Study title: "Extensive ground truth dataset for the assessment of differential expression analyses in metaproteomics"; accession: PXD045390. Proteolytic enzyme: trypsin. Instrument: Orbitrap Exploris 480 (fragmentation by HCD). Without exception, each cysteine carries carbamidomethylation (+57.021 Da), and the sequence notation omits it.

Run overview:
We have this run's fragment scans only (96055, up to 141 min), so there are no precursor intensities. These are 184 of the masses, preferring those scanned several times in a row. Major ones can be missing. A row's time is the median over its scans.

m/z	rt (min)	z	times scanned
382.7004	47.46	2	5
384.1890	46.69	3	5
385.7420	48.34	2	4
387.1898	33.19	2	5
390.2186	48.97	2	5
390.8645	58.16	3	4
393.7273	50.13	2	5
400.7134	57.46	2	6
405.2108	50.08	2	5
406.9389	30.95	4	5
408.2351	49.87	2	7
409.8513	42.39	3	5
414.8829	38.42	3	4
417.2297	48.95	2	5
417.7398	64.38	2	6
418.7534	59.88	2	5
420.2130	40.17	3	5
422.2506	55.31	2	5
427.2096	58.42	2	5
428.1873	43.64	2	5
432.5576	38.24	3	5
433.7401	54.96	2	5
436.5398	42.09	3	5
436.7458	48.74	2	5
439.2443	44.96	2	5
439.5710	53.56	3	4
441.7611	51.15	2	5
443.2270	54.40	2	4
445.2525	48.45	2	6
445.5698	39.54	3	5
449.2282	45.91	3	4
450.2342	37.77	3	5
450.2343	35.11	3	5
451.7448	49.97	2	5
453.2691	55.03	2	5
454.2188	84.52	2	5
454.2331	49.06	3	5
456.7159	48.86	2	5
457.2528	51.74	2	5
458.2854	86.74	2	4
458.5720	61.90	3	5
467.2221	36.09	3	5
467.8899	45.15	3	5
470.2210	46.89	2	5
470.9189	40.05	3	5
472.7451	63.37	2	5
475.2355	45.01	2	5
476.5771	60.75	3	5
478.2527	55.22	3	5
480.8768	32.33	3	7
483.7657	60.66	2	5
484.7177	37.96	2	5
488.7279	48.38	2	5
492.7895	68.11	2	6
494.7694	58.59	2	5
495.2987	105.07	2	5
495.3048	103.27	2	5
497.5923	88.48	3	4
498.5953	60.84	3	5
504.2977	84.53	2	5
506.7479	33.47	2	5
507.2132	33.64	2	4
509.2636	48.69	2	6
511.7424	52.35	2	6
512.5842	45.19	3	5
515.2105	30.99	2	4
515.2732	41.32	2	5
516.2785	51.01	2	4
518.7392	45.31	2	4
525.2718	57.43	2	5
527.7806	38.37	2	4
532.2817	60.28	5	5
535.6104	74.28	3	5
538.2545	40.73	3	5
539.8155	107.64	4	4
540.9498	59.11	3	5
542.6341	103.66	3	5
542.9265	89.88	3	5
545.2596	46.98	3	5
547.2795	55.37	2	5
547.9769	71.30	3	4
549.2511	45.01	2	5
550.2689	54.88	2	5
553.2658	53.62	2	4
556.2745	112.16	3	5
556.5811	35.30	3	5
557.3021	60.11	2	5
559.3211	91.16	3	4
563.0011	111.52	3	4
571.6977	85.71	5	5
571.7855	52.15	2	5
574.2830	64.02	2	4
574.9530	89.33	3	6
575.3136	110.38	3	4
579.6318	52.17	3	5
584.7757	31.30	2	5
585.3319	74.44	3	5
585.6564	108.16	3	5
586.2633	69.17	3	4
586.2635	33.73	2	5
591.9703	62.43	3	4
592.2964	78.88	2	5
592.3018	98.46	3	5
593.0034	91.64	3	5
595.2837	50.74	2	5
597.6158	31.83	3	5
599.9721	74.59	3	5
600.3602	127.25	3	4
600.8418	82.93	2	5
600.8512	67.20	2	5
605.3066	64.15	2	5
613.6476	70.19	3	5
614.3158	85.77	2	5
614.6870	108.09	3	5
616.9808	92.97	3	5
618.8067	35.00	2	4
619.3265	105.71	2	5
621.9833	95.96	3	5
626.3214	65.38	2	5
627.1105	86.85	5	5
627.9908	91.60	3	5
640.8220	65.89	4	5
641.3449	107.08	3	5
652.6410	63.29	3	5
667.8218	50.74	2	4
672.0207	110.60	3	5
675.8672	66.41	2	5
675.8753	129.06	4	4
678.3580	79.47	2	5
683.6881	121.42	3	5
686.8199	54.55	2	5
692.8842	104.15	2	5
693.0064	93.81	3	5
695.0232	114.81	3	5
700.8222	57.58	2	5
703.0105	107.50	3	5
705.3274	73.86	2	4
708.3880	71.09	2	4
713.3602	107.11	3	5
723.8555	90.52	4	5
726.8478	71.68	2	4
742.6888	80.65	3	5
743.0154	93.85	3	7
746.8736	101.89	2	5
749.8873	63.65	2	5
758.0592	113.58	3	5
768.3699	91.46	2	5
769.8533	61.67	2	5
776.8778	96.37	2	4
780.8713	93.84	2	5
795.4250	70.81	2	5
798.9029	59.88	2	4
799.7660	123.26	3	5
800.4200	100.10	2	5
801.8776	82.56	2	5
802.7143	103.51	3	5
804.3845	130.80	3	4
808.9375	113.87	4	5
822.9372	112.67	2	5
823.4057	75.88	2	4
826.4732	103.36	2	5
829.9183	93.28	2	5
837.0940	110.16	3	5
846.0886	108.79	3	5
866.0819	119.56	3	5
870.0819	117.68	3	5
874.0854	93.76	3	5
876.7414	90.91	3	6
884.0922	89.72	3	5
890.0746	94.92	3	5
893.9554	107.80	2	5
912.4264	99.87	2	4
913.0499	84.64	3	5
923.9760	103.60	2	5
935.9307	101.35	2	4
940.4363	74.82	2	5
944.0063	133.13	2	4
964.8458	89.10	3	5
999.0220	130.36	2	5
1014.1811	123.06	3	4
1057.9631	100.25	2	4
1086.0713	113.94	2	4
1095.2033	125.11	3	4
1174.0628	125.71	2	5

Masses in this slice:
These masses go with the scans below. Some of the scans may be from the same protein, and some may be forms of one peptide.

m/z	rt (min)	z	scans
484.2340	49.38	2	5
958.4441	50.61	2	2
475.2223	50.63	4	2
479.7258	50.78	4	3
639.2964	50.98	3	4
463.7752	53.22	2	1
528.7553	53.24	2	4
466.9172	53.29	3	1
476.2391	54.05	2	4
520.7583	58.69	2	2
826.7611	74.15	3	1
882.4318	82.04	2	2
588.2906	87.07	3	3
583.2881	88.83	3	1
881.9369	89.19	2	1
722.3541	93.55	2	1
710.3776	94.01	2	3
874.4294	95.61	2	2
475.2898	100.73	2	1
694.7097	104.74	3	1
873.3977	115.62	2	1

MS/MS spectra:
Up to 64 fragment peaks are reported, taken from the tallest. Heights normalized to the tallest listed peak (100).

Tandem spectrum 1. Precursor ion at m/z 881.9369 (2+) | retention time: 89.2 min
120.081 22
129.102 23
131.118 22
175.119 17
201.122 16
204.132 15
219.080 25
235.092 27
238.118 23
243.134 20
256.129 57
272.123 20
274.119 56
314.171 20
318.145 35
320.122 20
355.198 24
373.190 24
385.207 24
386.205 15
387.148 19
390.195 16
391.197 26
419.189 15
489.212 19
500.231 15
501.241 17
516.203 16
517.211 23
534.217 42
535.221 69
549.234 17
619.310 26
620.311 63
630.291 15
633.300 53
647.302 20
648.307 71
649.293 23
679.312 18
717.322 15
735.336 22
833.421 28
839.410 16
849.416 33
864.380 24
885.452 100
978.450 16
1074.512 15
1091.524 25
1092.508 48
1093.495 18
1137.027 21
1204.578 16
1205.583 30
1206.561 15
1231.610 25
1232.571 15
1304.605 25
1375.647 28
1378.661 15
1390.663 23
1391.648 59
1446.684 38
Labelled peaks:
204.132 → y2 +GK
1091.524 → y11
1204.578 → y12 +I
1390.663 → y14 +GE
1232.571 → b12
129.102 → y1-H2O
256.129 → b3-H2O
355.198 → b4-H2O
Ranked matches: {"ATTVGEINEAVM[+15.9949]AAANGK": 0.90}
Looks chimeric with: M[+15.9949]AVAADDQLSLPTMER, 2+, precursor 882.42. Ions: y1 175.119, b2 219.080, b3 318.145, y5 633.300, y11 1304.605, y12 1375.647, y13 1446.684

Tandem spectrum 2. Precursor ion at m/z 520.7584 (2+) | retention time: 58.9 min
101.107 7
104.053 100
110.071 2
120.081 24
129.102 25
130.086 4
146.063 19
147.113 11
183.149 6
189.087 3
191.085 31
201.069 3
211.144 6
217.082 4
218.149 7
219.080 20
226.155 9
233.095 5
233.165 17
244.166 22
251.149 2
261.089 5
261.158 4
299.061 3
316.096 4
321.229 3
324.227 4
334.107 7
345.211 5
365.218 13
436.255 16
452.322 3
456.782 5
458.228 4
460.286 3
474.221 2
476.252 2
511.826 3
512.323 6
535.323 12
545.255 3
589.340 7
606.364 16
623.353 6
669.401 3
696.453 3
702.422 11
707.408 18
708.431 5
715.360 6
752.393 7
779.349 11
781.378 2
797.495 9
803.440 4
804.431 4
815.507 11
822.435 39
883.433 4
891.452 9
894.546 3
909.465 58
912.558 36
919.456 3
Labelled peaks:
147.113 → y1 +K
218.149 → y2 +A
365.218 → y3 +F
436.255 → y4 +A
535.323 → y5 +V
606.364 → y6 +A
707.408 → y7 +T
822.435 → y8 +D
909.465 → y9 +S
219.080 → b2 +MS
334.107 → b3 +D
129.102 → y1-H2O
130.086 → y1-NH3
804.431 → y8-H2O
891.452 → y9-H2O
201.069 → b2-H2O
316.096 → b3-H2O
191.085 → a2
189.087 → int(DT-CO)
217.082 → int(DT)
101.107 → K immonium
104.053 → M immonium
120.081 → F immonium
Ranked matches: {"MSDTAVAFAK": 0.99}

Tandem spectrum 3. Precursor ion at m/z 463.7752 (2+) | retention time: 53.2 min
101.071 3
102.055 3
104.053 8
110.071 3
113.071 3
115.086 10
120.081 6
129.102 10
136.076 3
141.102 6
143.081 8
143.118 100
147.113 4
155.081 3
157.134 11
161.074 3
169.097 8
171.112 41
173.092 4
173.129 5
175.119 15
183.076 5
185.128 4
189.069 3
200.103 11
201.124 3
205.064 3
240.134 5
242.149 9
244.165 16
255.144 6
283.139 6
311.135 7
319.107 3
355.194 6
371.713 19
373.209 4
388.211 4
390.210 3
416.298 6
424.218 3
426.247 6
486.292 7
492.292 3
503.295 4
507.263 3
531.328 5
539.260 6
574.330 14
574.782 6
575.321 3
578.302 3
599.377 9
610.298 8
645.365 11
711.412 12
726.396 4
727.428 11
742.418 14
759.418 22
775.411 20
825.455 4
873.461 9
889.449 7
Labelled peaks:
175.119 → y1 +R
390.210 → y3 +SQ
503.295 → y4 +I
574.330 → y5 +A
645.365 → y6 +A
742.418 → y7 +P
371.713 → y7 2+
185.128 → b2 +AL
157.134 → a2
101.071 → Q immonium
Ranked matches: {"ALPAAISQR": 0.99}
Looks chimeric with: AVAAGMNPM[+15.9949]DLKR, 3+, precursor 463.90. Ions: b2 171.112, b3 242.149, y3 416.298, y4 531.328, y6 775.411, y7 889.449

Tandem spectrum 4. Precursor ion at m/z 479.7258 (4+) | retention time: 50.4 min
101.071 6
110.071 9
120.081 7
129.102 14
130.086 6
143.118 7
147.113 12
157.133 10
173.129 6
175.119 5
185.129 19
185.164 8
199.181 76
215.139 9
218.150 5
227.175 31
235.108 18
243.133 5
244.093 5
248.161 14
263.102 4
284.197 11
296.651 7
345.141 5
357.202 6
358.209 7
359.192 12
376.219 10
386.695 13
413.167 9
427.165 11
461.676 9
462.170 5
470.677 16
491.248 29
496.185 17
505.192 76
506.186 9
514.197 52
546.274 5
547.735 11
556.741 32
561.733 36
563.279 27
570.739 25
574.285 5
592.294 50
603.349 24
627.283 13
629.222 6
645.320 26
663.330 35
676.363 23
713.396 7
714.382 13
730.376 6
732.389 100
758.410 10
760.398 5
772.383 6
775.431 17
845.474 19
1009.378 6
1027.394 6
Labelled peaks:
147.113 → y1 +K
248.161 → y2 +T
376.219 → y3 +Q
491.248 → y4 +D
592.294 → y5 +T
296.651 → y5 2+
663.330 → y6 +A
263.102 → b2 +DF
427.165 → b7 2+
470.677 → b8 2+ +S
1027.394 → b9 +S
570.739 → b10 2+ +I
627.283 → b11 2+ +L
129.102 → y1-H2O
130.086 → y1-NH3
358.209 → y3-H2O
359.192 → y3-NH3
574.285 → y5-H2O
645.320 → y6-H2O
758.410 → y7-H2O
461.676 → b8-H2O 2+
462.170 → b8-NH3 2+
1009.378 → b9-H2O
505.192 → b9-H2O 2+
561.733 → b10-H2O 2+
235.108 → a2
157.133 → int(LA-CO)
185.129 → int(LA)
199.181 → int(IL-CO)
227.175 → int(IL)
244.093 → int(DQ)
345.141 → int(TDQ)
101.071 → Q immonium
110.071 → H immonium
120.081 → F immonium
Ranked matches: {"DFNHDSHSSILATDQTK": 0.99}

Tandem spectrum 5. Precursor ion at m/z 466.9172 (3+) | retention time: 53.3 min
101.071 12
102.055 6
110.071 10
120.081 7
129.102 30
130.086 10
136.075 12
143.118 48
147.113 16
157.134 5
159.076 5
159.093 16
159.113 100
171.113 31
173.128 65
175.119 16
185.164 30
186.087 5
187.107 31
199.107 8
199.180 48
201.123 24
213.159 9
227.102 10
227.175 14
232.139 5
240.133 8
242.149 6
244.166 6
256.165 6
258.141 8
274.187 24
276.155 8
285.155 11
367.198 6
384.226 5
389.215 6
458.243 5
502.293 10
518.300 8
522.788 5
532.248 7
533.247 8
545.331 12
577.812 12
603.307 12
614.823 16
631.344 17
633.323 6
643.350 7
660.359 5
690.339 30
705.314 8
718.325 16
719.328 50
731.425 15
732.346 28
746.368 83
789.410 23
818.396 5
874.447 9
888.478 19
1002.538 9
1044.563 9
Labelled peaks: nothing assigned
Ranked matches: unidentified
Several fragments fit a peptide of similar m/z: ILQGVVVGDKNEK, 3+, precursor 466.94. Ions: y1 147.113, b2 227.175, y2 276.155, y5 633.323, y6 690.339, y7 789.410, y8 888.478, y10 1044.563

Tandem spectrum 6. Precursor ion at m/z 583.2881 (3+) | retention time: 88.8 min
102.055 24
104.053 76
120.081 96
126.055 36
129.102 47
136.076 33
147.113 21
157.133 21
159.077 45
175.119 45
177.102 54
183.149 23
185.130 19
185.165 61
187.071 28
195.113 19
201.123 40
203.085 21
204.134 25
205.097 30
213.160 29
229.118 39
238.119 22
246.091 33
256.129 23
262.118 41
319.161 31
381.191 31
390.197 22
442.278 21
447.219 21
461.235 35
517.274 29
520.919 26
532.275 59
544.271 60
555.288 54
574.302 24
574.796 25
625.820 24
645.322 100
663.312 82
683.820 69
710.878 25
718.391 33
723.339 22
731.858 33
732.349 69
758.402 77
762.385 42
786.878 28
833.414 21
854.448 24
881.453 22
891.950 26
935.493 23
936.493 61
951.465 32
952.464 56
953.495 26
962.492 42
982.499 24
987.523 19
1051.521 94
Labelled peaks:
147.113 → y1 +K
204.134 → y2 +G
319.161 → y3 +N[+0.9840]
390.197 → y4 +A
461.235 → y5 +A
532.275 → y6 +A
663.312 → y7 +M
762.385 → y8 +V
833.414 → y9 +A
129.102 → y1-H2O
256.129 → b3-H2O
102.055 → E immonium
104.053 → M immonium
Ranked matches: {"ATTVGEINEAVMAAAN[+0.9840]GK": 0.99}

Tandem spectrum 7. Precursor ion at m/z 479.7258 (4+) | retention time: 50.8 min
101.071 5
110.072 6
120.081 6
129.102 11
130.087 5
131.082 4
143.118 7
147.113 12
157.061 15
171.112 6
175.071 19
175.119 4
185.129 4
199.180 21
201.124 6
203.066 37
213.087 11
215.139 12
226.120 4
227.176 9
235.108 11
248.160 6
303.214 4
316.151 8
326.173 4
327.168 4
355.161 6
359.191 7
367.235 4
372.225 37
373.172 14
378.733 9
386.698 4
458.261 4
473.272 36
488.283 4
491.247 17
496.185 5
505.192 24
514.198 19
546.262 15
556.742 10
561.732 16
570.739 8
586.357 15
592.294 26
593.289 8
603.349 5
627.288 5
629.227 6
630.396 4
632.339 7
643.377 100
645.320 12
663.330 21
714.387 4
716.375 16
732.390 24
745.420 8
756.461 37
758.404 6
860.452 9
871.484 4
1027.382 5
Same precursor as scan 4 and at about the same time. The peaks in common include scan 4's b9, b10 2+, b11 2+, y1, y2, y4, y5 and y6.
Labelled peaks:
147.113 → y1 +K
248.160 → y2 +T
491.247 → y4 +DQ
592.294 → y5 +T
663.330 → y6 +A
514.198 → b4
629.227 → b5 +D
1027.382 → b9
570.739 → b10 2+ +I
627.288 → b11 2+ +L
129.102 → y1-H2O
130.087 → y1-NH3
359.191 → y3-NH3
645.320 → y6-H2O
758.404 → y7-H2O
871.484 → y8-H2O
496.185 → b4-H2O
505.192 → b9-H2O 2+
561.732 → b10-H2O 2+
235.108 → a2
101.071 → Q immonium
110.072 → H immonium
120.081 → F immonium
Ranked matches: {"DFNHDSHSSILATDQTK": 0.99}
Looks chimeric with: SDLGITPQK, 2+, precursor 479.76. Ions: b2 203.066, b3 316.151, y3 372.225, b4 373.172, y4 473.272, y5 586.357, y6 643.377, y7 756.461

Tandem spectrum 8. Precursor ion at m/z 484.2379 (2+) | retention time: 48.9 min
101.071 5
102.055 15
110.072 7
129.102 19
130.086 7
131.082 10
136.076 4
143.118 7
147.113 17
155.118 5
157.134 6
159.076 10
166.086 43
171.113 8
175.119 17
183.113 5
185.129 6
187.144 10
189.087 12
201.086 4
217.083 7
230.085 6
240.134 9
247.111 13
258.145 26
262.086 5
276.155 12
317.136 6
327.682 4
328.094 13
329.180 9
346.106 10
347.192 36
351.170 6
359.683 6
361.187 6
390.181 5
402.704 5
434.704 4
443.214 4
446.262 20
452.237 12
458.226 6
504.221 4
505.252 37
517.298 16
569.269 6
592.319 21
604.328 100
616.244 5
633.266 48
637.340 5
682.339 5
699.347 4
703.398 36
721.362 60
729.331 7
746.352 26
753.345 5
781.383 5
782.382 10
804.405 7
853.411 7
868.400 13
Labelled peaks:
175.119 → y1 +R
592.319 → y5
721.362 → y6 +E
361.187 → y6 2+
868.400 → y7 +M[+15.9949]
434.704 → y7 2+
247.111 → b2 +VM[+15.9949]
804.405 → y7-CH4SO
402.704 → y7-CH4SO 2+
183.113 → b2-CH4SO
452.237 → precursor-CH4SO 2+
102.055 → E immonium
Ranked matches: {"VM[+15.9949]EGNFVR": 0.99}
Looks chimeric with: M[+15.9949]NKNELVSAVAEK, 3+, precursor 483.58. Ions: y1 147.113, b2 262.086, y2 276.155, y3 347.192, b3 390.181, y4 446.262, b4 504.221, y5 517.298, y6 604.328, b5 633.266, y7 703.398, b6 746.352

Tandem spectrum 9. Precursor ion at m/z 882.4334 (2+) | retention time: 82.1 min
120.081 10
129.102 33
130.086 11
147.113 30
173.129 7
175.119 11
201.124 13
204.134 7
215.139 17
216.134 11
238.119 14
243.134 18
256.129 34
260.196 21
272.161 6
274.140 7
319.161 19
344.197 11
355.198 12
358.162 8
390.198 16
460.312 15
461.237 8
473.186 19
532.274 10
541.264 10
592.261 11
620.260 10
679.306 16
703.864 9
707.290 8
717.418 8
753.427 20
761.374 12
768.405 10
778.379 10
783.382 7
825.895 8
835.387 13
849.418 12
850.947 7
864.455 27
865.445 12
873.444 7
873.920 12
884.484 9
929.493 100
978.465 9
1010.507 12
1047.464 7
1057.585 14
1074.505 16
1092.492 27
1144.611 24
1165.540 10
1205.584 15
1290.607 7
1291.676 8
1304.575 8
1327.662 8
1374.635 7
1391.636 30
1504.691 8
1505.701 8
Compared with scan 1, this peptide measures about 0.99 Da heavier. Shared peaks include that scan's y2. Shifted by that mass: scan 1's y12 to 1205.584, y14 to 1391.636.
Labelled peaks:
147.113 → y1 +K
204.134 → y2 +G
319.161 → y3 +N[+0.9840]
390.198 → y4 +A
461.237 → y5 +A
532.274 → y6 +A
679.306 → y7 +M[+15.9949]
778.379 → y8 +V
849.418 → y9 +A
978.465 → y10 +E
1092.492 → y11 +N
1205.584 → y12 +I
1391.636 → y14 +GE
274.140 → b3 +ATT
1374.635 → b14
129.102 → y1-H2O
130.086 → y1-NH3
1074.505 → y11-H2O
256.129 → b3-H2O
355.198 → b4-H2O
541.264 → b6-H2O
873.920 → precursor-NH3 2+
Ranked matches: {"ATTVGEINEAVM[+15.9949]AAAN[+0.9840]GK": 0.99}

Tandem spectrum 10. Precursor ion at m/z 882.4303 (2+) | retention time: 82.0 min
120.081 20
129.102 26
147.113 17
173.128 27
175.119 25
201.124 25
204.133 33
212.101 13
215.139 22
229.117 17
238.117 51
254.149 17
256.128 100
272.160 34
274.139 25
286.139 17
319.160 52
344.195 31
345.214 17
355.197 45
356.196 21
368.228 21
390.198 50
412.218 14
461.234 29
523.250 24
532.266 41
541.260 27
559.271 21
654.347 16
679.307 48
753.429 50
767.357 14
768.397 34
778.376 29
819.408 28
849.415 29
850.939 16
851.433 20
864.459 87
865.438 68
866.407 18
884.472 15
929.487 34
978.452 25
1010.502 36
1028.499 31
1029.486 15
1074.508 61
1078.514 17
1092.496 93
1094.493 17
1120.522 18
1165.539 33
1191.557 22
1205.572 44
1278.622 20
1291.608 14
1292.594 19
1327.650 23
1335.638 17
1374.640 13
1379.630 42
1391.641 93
Same precursor as scan 9 and at about the same time. Recurring here: that scan's y6, y7, y8, y9, y10, y11, y12 and y14.
Labelled peaks:
147.113 → y1 +K
204.133 → y2 +G
319.160 → y3 +N[+0.9840]
390.198 → y4 +A
461.234 → y5 +A
532.266 → y6 +A
679.307 → y7 +M[+15.9949]
778.376 → y8 +V
849.415 → y9 +A
978.452 → y10 +E
1092.496 → y11 +N
1205.572 → y12 +I
1391.641 → y14 +GE
274.139 → b3 +ATT
559.271 → b6 +VGE
1374.640 → b14
129.102 → y1-H2O
1028.499 → y11-CH4SO
1327.650 → y14-CH4SO
256.128 → b3-H2O
355.197 → b4-H2O
412.218 → b5-H2O
541.260 → b6-H2O
654.347 → b7-H2O
173.128 → int(TV-CO)
201.124 → int(TV)
286.139 → int(VGE)
Ranked matches: {"ATTVGEINEAVM[+15.9949]AAAN[+0.9840]GK": 0.99}

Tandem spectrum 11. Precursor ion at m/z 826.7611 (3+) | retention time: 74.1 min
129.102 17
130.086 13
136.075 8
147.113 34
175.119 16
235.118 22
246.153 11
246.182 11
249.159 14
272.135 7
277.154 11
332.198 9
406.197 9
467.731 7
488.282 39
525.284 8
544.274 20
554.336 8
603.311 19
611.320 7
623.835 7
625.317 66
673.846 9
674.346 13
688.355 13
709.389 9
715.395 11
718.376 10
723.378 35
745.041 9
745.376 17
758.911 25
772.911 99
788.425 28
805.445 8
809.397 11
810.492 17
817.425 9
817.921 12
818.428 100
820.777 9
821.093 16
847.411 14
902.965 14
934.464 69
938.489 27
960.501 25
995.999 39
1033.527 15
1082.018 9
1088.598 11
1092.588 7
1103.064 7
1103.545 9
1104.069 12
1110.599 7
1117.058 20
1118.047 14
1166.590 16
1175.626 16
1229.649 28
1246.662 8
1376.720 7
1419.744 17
Labelled peaks: nothing assigned
Ranked matches: unknown

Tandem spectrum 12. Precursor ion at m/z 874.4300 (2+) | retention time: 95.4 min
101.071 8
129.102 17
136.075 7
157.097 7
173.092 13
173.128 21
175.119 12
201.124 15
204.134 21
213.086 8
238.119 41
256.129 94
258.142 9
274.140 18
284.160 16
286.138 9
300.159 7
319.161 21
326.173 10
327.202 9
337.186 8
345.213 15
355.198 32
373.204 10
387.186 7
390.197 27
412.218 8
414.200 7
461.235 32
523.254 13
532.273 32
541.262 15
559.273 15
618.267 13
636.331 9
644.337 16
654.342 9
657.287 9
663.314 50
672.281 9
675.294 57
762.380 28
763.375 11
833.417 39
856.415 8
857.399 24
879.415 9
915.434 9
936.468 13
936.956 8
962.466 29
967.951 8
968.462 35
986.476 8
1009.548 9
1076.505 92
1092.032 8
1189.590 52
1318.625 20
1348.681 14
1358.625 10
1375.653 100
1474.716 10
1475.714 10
Same neutral mass as scan 6, at another charge, but 7 min later. Shared peaks include that scan's y2, y3, y4, y5, y6, y7, y8 and y9.
Labelled peaks:
204.134 → y2 +GK
319.161 → y3 +N[+0.9840]
390.197 → y4 +A
461.235 → y5 +A
532.273 → y6 +A
663.314 → y7 +M
762.380 → y8 +V
833.417 → y9 +A
962.466 → y10 +E
1076.505 → y11 +N
1189.590 → y12 +I
1318.625 → y13 +E
1375.653 → y14 +G
1474.716 → y15 +V
173.092 → b2 +AT
274.140 → b3 +T
373.204 → b4 +V
559.273 → b6 +GE
915.434 → b9 +INE
986.476 → b10 +A
129.102 → y1-H2O
1358.625 → y14-NH3
256.129 → b3-H2O
355.198 → b4-H2O
412.218 → b5-H2O
541.262 → b6-H2O
654.342 → b7-H2O
968.462 → b10-H2O
345.213 → a4
157.097 → int(VG)
173.128 → int(TV-CO)
201.124 → int(TV)
258.142 → int(TVG)
286.138 → int(VGE)
387.186 → int(TVGE)
414.200 → int(GEIN)
1475.714 → y15 isotope
Ranked matches: {"ATTVGEINEAVMAAAN[+0.9840]GK": 0.99}

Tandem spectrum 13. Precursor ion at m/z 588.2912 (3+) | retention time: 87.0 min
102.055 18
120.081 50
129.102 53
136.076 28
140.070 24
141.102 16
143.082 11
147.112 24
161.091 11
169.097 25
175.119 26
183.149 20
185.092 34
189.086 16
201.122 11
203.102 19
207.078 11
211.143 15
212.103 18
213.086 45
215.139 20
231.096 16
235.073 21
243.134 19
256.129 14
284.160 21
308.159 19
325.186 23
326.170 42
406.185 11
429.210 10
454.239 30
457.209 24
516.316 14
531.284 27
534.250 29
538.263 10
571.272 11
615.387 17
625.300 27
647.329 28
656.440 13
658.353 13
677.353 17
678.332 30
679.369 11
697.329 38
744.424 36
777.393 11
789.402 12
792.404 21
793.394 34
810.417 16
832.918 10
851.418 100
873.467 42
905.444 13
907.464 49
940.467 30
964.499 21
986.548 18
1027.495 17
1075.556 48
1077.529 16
Labelled peaks:
147.112 → y1 +K
697.329 → y5
810.417 → y6 +I
907.464 → y7 +P
454.239 → y7 2+
1075.556 → y9 +PA
231.096 → b2 +ET
129.102 → y1-H2O
792.404 → y6-H2O
793.394 → y6-NH3
213.086 → b2-H2O
102.055 → a1
203.102 → a2
326.170 → int(PDL)
457.209 → int(PDLM)
625.300 → int(PDLMPA)
136.076 → Y immonium
Ranked matches: {"ETPDLMPAPIYYSHK at M+1": 0.85}
Looks chimeric with: NPLGFLQACR, 2+, precursor 588.30. Ions: y1 175.119, b2 212.103, b3 325.186, y3 406.185, y5 647.329, y7 851.418, y8 964.499

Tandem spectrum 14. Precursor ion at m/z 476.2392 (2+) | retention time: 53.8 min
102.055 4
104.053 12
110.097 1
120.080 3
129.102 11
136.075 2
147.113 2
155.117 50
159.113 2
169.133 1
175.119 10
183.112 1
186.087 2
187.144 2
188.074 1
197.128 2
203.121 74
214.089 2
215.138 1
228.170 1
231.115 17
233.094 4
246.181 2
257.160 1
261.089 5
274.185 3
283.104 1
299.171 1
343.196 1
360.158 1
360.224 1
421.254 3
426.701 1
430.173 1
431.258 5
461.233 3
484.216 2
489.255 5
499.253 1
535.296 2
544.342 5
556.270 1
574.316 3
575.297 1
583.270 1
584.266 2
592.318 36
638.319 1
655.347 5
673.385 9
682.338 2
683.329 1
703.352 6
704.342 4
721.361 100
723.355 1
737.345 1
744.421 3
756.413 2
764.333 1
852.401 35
Relative to scan 8, the neutral mass is about 16.00 Da lighter. The peaks in common include that scan's y1, y5 and y6. Shifted by that mass, divided by the ion's charge: scan 8's b2 to 231.115, y7 to 852.401, y7 2+ to 426.701.
Labelled peaks:
175.119 → y1 +R
274.185 → y2 +V
421.254 → y3 +F
535.296 → y4 +N
592.318 → y5 +G
721.361 → y6 +E
852.401 → y7 +M
426.701 → y7 2+
231.115 → b2 +VM
360.158 → b3 +E
257.160 → y2-NH3
575.297 → y5-NH3
703.352 → y6-H2O
203.121 → a2
233.094 → int(ME-CO)
261.089 → int(ME)
102.055 → E immonium
104.053 → M immonium
120.080 → F immonium
Ranked matches: {"VMEGNFVR": 0.99}
Looks chimeric with: VKPDGTGVELANVK, 3+, precursor 476.26. Ions: y1 147.113, b2 228.170, y2 246.181, y3 360.224, y4 431.258, y5 544.342, y6 673.385

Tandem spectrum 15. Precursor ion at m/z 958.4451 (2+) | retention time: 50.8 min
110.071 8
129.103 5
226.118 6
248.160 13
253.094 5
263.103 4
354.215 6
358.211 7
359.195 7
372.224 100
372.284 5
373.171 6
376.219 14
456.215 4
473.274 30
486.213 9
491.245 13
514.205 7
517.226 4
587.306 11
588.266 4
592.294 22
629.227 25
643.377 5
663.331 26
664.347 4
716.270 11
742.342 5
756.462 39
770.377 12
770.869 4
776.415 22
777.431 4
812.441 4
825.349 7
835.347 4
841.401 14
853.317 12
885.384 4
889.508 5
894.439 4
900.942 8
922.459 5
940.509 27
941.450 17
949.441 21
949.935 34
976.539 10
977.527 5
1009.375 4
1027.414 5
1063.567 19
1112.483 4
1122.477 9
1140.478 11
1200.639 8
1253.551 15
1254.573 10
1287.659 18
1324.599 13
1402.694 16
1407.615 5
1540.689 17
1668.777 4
Same neutral mass as scan 4, in a different charge state and at about the same time. The peaks in common include that scan's b2, y2, y3, y4, y5 and y6.
Labelled peaks:
248.160 → y2 +TK
376.219 → y3 +Q
491.245 → y4 +D
592.294 → y5 +T
663.331 → y6 +A
776.415 → y7 +L
889.508 → y8 +I
976.539 → y9 +S
1063.567 → y10 +S
1200.639 → y11 +H
1287.659 → y12 +S
1402.694 → y13 +D
770.377 → y14 2+ +H
900.942 → y16 2+ +FN
263.103 → b2 +DF
514.205 → b4 +NH
629.227 → b5 +D
716.270 → b6 +S
853.317 → b7 +H
1140.478 → b10 +SSI
1253.551 → b11 +L
1324.599 → b12 +A
1540.689 → b14 +TD
885.384 → b16 2+ +QT
129.103 → y1-H2O
358.211 → y3-H2O
359.195 → y3-NH3
1009.375 → b9-H2O
1122.477 → b10-H2O
1407.615 → b13-H2O
486.213 → a4
1112.483 → a10
949.441 → precursor-H2O 2+
949.935 → precursor-NH3 2+
253.094 → int(HD)
110.071 → H immonium
Ranked matches: {"DFNHDSHSSILATDQTK": 0.99}

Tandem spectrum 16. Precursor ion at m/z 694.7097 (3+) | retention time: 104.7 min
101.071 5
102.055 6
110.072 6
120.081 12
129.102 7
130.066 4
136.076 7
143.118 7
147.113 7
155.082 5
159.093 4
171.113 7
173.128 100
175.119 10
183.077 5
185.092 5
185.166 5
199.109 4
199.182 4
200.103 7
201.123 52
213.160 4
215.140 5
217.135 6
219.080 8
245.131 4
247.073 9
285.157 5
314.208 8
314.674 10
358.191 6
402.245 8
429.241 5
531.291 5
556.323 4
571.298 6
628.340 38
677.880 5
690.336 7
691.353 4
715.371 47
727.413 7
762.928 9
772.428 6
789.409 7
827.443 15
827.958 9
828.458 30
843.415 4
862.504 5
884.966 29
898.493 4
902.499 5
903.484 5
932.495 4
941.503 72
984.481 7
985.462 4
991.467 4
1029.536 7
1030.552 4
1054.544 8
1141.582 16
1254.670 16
Labelled peaks:
175.119 → y1 +R
402.245 → y4 +AGV
531.291 → y5 +E
628.340 → y6 +P
314.674 → y6 2+
715.371 → y7 +S
358.191 → y7 2+
828.458 → y8 +I
677.880 → y12 2+
727.413 → y13 2+ +V
762.928 → y14 2+ +A
827.443 → y15 2+ +E
884.966 → y16 2+ +D
941.503 → y17 2+ +L
201.123 → b2 +SI
314.208 → b3 +L
429.241 → b4 +D
1141.582 → b10
571.298 → b10 2+
1254.670 → b11 +L
932.495 → y17-H2O 2+
173.128 → a2
143.118 → int(AV-CO)
171.113 → int(AV)
185.092 → int(SP)
101.071 → Q immonium
102.055 → E immonium
Ranked matches: {"SILDEAVRQELISPEAGVR": 0.99}

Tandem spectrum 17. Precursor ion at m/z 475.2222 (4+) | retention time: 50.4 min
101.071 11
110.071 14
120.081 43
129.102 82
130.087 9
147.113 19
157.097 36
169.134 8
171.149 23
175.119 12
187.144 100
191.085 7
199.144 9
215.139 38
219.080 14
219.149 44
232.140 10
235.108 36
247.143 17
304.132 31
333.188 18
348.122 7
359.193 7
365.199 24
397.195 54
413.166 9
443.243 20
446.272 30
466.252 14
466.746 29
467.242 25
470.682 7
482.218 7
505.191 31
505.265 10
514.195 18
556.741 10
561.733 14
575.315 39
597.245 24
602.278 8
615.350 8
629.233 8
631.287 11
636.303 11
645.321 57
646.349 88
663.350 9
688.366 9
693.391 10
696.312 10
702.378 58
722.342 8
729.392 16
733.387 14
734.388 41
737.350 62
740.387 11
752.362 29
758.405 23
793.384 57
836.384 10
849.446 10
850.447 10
Labelled peaks:
147.113 → y1 +K
645.321 → y6
758.405 → y7 +L
629.233 → b5
470.682 → b8 2+ +SHS
129.102 → y1-H2O
130.087 → y1-NH3
359.193 → y3-NH3
740.387 → y7-H2O
752.362 → y14-H2O 2+
505.191 → b9-H2O 2+
561.733 → b10-H2O 2+
235.108 → a2
101.071 → Q immonium
110.071 → H immonium
120.081 → F immonium
Ranked matches: {"DFNHDSHSSILATD[-18.0106]QTK": 0.15, "DFNHDSHSSILAT[-18.0106]DQTK": 0.15}
These differ only in where the modification sits.

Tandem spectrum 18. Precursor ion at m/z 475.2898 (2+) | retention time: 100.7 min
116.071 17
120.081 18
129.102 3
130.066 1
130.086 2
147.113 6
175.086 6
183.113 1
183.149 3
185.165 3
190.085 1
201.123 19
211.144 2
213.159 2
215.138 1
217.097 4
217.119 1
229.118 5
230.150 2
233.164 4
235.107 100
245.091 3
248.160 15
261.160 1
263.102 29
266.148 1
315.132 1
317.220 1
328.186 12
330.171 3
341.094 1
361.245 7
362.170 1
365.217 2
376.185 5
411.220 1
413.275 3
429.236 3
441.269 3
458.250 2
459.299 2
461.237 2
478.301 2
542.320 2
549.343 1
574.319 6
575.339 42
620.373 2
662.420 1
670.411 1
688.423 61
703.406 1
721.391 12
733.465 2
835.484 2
Labelled peaks:
116.071 → y1 +P
217.119 → y2 +T
211.144 → b2 +LP
478.301 → b5 +PAV
662.420 → b7 +LA
733.465 → b8 +A
183.149 → a2
Ranked matches: {"LPPAVLAATP": 0.70}
Looks chimeric with: DLFDAAGLK, 2+, precursor 475.25. Ions: y1 147.113, b2 229.118, y3 317.220, b3 376.185, y6 574.319, y7 721.391

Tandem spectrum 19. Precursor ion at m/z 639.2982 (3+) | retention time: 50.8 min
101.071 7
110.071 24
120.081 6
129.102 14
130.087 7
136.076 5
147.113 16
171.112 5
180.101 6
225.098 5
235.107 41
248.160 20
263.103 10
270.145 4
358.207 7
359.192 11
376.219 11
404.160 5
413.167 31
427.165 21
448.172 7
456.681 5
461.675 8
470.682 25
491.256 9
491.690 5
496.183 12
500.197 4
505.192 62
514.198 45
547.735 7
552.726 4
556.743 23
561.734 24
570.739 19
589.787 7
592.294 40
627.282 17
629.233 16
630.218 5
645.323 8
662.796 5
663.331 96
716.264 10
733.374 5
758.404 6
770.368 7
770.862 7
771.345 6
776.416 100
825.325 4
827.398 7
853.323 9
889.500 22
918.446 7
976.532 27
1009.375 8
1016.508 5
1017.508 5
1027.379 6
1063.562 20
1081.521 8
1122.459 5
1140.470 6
The same neutral mass as scan 4, at another charge and at about the same time. The peaks in common include that scan's b9, b10 2+, b11 2+, y1, y2, y3, y5 and y6.
Labelled peaks:
147.113 → y1 +K
248.160 → y2 +T
376.219 → y3 +Q
592.294 → y5 +TD
663.331 → y6 +A
776.416 → y7 +L
889.500 → y8 +I
976.532 → y9 +S
1063.562 → y10 +S
770.368 → y14 2+
827.398 → y15 2+ +N
263.103 → b2 +DF
629.233 → b5 +NHD
716.264 → b6 +S
853.323 → b7 +H
427.165 → b7 2+
470.682 → b8 2+ +S
1027.379 → b9 +S
1140.470 → b10 +I
570.739 → b10 2+
627.282 → b11 2+ +L
662.796 → b12 2+ +A
129.102 → y1-H2O
130.087 → y1-NH3
358.207 → y3-H2O
359.192 → y3-NH3
180.101 → y3-NH3 2+
645.323 → y6-H2O
758.404 → y7-H2O
461.675 → b8-H2O 2+
1009.375 → b9-H2O
505.192 → b9-H2O 2+
1122.459 → b10-H2O
561.734 → b10-H2O 2+
235.107 → a2
825.325 → a7
225.098 → int(SH)
101.071 → Q immonium
110.071 → H immonium
120.081 → F immonium
Ranked matches: {"DFNHDSHSSILATDQTK": 0.99}

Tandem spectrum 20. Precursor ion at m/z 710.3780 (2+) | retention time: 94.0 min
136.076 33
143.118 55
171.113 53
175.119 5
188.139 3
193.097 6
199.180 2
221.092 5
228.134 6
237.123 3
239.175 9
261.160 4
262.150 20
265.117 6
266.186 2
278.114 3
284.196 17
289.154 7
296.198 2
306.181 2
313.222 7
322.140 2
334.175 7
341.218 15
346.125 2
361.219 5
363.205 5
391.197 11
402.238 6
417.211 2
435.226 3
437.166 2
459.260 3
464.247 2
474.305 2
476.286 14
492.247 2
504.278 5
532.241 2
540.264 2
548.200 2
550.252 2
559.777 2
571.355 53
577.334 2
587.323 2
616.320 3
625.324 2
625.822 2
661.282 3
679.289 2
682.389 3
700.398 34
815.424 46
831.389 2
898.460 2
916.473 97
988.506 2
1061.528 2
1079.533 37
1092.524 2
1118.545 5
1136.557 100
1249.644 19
Labelled peaks:
175.119 → y1 +R
262.150 → y2 +S
361.219 → y3 +V
474.305 → y4 +L
571.355 → y5 +P
700.398 → y6 +E
815.424 → y7 +D
916.473 → y8 +T
1079.533 → y9 +Y
1136.557 → y10 +G
1249.644 → y11 +L
625.324 → y11 2+
171.113 → b2 +GI
284.196 → b3 +L
341.218 → b4 +G
504.278 → b5 +Y
682.389 → y6-H2O
898.460 → y8-H2O
1061.528 → y9-H2O
1118.545 → y10-H2O
559.777 → y10-H2O 2+
616.320 → y11-H2O 2+
266.186 → b3-H2O
587.323 → b6-H2O
831.389 → b8-H2O
143.118 → a2
313.222 → a4
476.286 → a5
193.097 → int(GY-CO)
221.092 → int(GY)
237.123 → int(YT-CO)
265.117 → int(YT)
322.140 → int(GYT)
334.175 → int(LGY)
346.125 → int(TDE)
435.226 → int(LGYT)
437.166 → int(GYTD)
136.076 → Y immonium
625.822 → y11 2+ isotope
Ranked matches: {"GILGYTDEPLVSR": 0.99}

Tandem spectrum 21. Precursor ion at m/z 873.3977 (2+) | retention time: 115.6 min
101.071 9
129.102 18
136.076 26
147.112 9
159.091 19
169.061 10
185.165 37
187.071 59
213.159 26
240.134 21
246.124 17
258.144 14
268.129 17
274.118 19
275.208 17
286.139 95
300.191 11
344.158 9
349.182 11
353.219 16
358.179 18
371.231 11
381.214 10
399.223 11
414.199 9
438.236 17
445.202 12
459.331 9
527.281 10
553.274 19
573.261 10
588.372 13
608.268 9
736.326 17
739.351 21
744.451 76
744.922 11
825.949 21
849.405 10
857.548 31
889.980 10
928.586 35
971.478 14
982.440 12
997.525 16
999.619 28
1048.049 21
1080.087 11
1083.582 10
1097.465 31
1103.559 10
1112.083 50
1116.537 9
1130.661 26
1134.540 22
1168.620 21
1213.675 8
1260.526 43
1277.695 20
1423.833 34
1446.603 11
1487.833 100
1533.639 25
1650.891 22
Labelled peaks:
349.182 → y3 +SSR
553.274 → y5 +GF
739.351 → y6 +W
982.440 → y8 +NE
1097.465 → y9 +D
1260.526 → y10 +Y
1446.603 → y11 +W
1533.639 → y12 +S
213.159 → b2 +VL
300.191 → b3 +S
185.165 → a2
136.076 → Y immonium
159.091 → W immonium
Ranked matches: {"VLSWYDNEWGFSSR": 0.99}

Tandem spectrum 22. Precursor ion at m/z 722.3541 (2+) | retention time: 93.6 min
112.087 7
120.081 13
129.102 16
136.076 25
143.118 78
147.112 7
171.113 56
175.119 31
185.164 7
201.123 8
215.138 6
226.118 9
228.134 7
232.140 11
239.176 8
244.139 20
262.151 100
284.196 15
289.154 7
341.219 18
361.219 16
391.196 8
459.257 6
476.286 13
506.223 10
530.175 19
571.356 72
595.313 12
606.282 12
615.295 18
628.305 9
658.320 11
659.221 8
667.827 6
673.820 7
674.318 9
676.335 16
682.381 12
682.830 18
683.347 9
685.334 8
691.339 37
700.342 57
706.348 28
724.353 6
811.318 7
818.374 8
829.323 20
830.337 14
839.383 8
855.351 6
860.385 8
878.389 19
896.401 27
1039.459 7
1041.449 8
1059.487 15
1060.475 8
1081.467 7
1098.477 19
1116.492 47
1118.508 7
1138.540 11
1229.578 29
Compared with scan 20, this peptide measures about 23.95 Da heavier. Recurring here: that scan's b2, b3, b4, y1, y2, y3 and y5. Moved by the same mass: scan 20's y6 to 724.353, y7 to 839.383.
Labelled peaks:
175.119 → y1 +R
262.151 → y2 +S
361.219 → y3 +V
571.356 → y5 +PL
724.353 → y6 +E[+23.9581]
839.383 → y7 +D
171.113 → b2 +GI
284.196 → b3 +L
341.219 → b4 +G
244.139 → y2-H2O
706.348 → y6-H2O
685.334 → y12-NH3 2+
855.351 → b8-H2O
143.118 → a2
112.087 → R-NH3 immonium
136.076 → Y immonium
Ranked matches: {"GILGYTDEPLVSR and an aluminium ion in place of three protons (+23.958 Da), position not fixed by the fragments": 0.90}

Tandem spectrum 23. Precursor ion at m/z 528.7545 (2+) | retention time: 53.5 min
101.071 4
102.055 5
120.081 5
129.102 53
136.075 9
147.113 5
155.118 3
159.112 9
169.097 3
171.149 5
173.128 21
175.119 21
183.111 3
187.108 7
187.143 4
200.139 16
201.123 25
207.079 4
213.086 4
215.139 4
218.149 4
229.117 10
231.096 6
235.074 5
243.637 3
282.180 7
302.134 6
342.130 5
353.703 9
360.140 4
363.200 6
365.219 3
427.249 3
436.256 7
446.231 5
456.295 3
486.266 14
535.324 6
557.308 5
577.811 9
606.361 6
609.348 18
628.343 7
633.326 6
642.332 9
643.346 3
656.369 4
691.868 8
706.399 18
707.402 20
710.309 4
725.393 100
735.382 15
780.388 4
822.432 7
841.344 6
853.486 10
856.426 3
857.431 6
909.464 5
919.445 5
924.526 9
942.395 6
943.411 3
Relative to scan 2, the neutral mass is about 15.99 Da heavier. Recurring here: scan 2's y2, y3, y4, y5, y6, y7, y8 and y9. Moved by the same mass: that scan's b2 to 235.074.
Labelled peaks:
147.113 → y1 +K
218.149 → y2 +A
365.219 → y3 +F
436.256 → y4 +A
535.324 → y5 +V
606.361 → y6 +A
707.402 → y7 +T
822.432 → y8 +D
909.464 → y9 +S
235.074 → b2 +M[+15.9949]S
129.102 → y1-H2O
200.139 → y2-H2O
201.123 → y2-NH3
446.231 → y9-H2O 2+
207.079 → a2
120.081 → F immonium
Ranked matches: {"M[+15.9949]SDTAVAFAK": 0.99}
Looks chimeric with: LSVETEAKPAAPVDR, 3+, precursor 528.28. Ions: y1 175.119, y4 486.266, y6 628.343, y7 725.393, y8 853.486, y9 924.526

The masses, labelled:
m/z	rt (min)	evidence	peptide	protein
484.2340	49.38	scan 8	VM[+15.9949]EGNFVR	gap
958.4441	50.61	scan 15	DFNHDSHSSILATDQTK	gap
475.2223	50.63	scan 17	DFNHDSHSSILATD[-18.0106]QTK (only a guess)	gap, if the peptide is right
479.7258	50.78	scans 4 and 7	DFNHDSHSSILATDQTK	gap
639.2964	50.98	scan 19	DFNHDSHSSILATDQTK	gap
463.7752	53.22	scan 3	ALPAAISQR	Transmembrane protein (Q1MDK9)
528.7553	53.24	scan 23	M[+15.9949]SDTAVAFAK	gap
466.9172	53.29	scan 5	no label	-
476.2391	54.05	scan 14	VMEGNFVR	gap
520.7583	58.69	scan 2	MSDTAVAFAK	gap
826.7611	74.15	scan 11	no label	-
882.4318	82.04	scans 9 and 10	ATTVGEINEAVM[+15.9949]AAAN[+0.9840]GK	gap
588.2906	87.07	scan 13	ETPDLMPAPIYYSHK at M+1	metK
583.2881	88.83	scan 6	ATTVGEINEAVMAAAN[+0.9840]GK	gap
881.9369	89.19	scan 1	ATTVGEINEAVM[+15.9949]AAANGK	gap
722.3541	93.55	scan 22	GILGYTDEPLVSR and an aluminium ion in place of three protons (+23.958 Da), position not fixed by the fragments	gap
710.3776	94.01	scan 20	GILGYTDEPLVSR	gap
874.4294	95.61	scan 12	ATTVGEINEAVMAAAN[+0.9840]GK	gap
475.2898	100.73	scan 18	LPPAVLAATP (uncertain)	Transmembrane protein (Q1MDK9), if the peptide is right
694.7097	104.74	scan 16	SILDEAVRQELISPEAGVR	Transmembrane protein (Q1MDK9)
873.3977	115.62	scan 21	VLSWYDNEWGFSSR	gap

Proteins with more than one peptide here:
- Scans 1, 2, 4, 6, 7, 8, 9, 10, 12, 14, 15, 19, 20, 21, 22 and 23: 6 peptides of Glyceraldehyde-3-phosphate dehydrogenase (gap, Q1MC35, Rhizobium johnstonii). These scans cover residues 253-270 and 273-334 of its 336 residues. Scan 17 may belong here too.
- Scans 3 and 16: 2 peptides of Transmembrane protein (RL3480, Q1MDK9, Rhizobium johnstonii). These scans cover residues 6-24 and 352-360 of its 370 residues. Scan 18 may belong here too.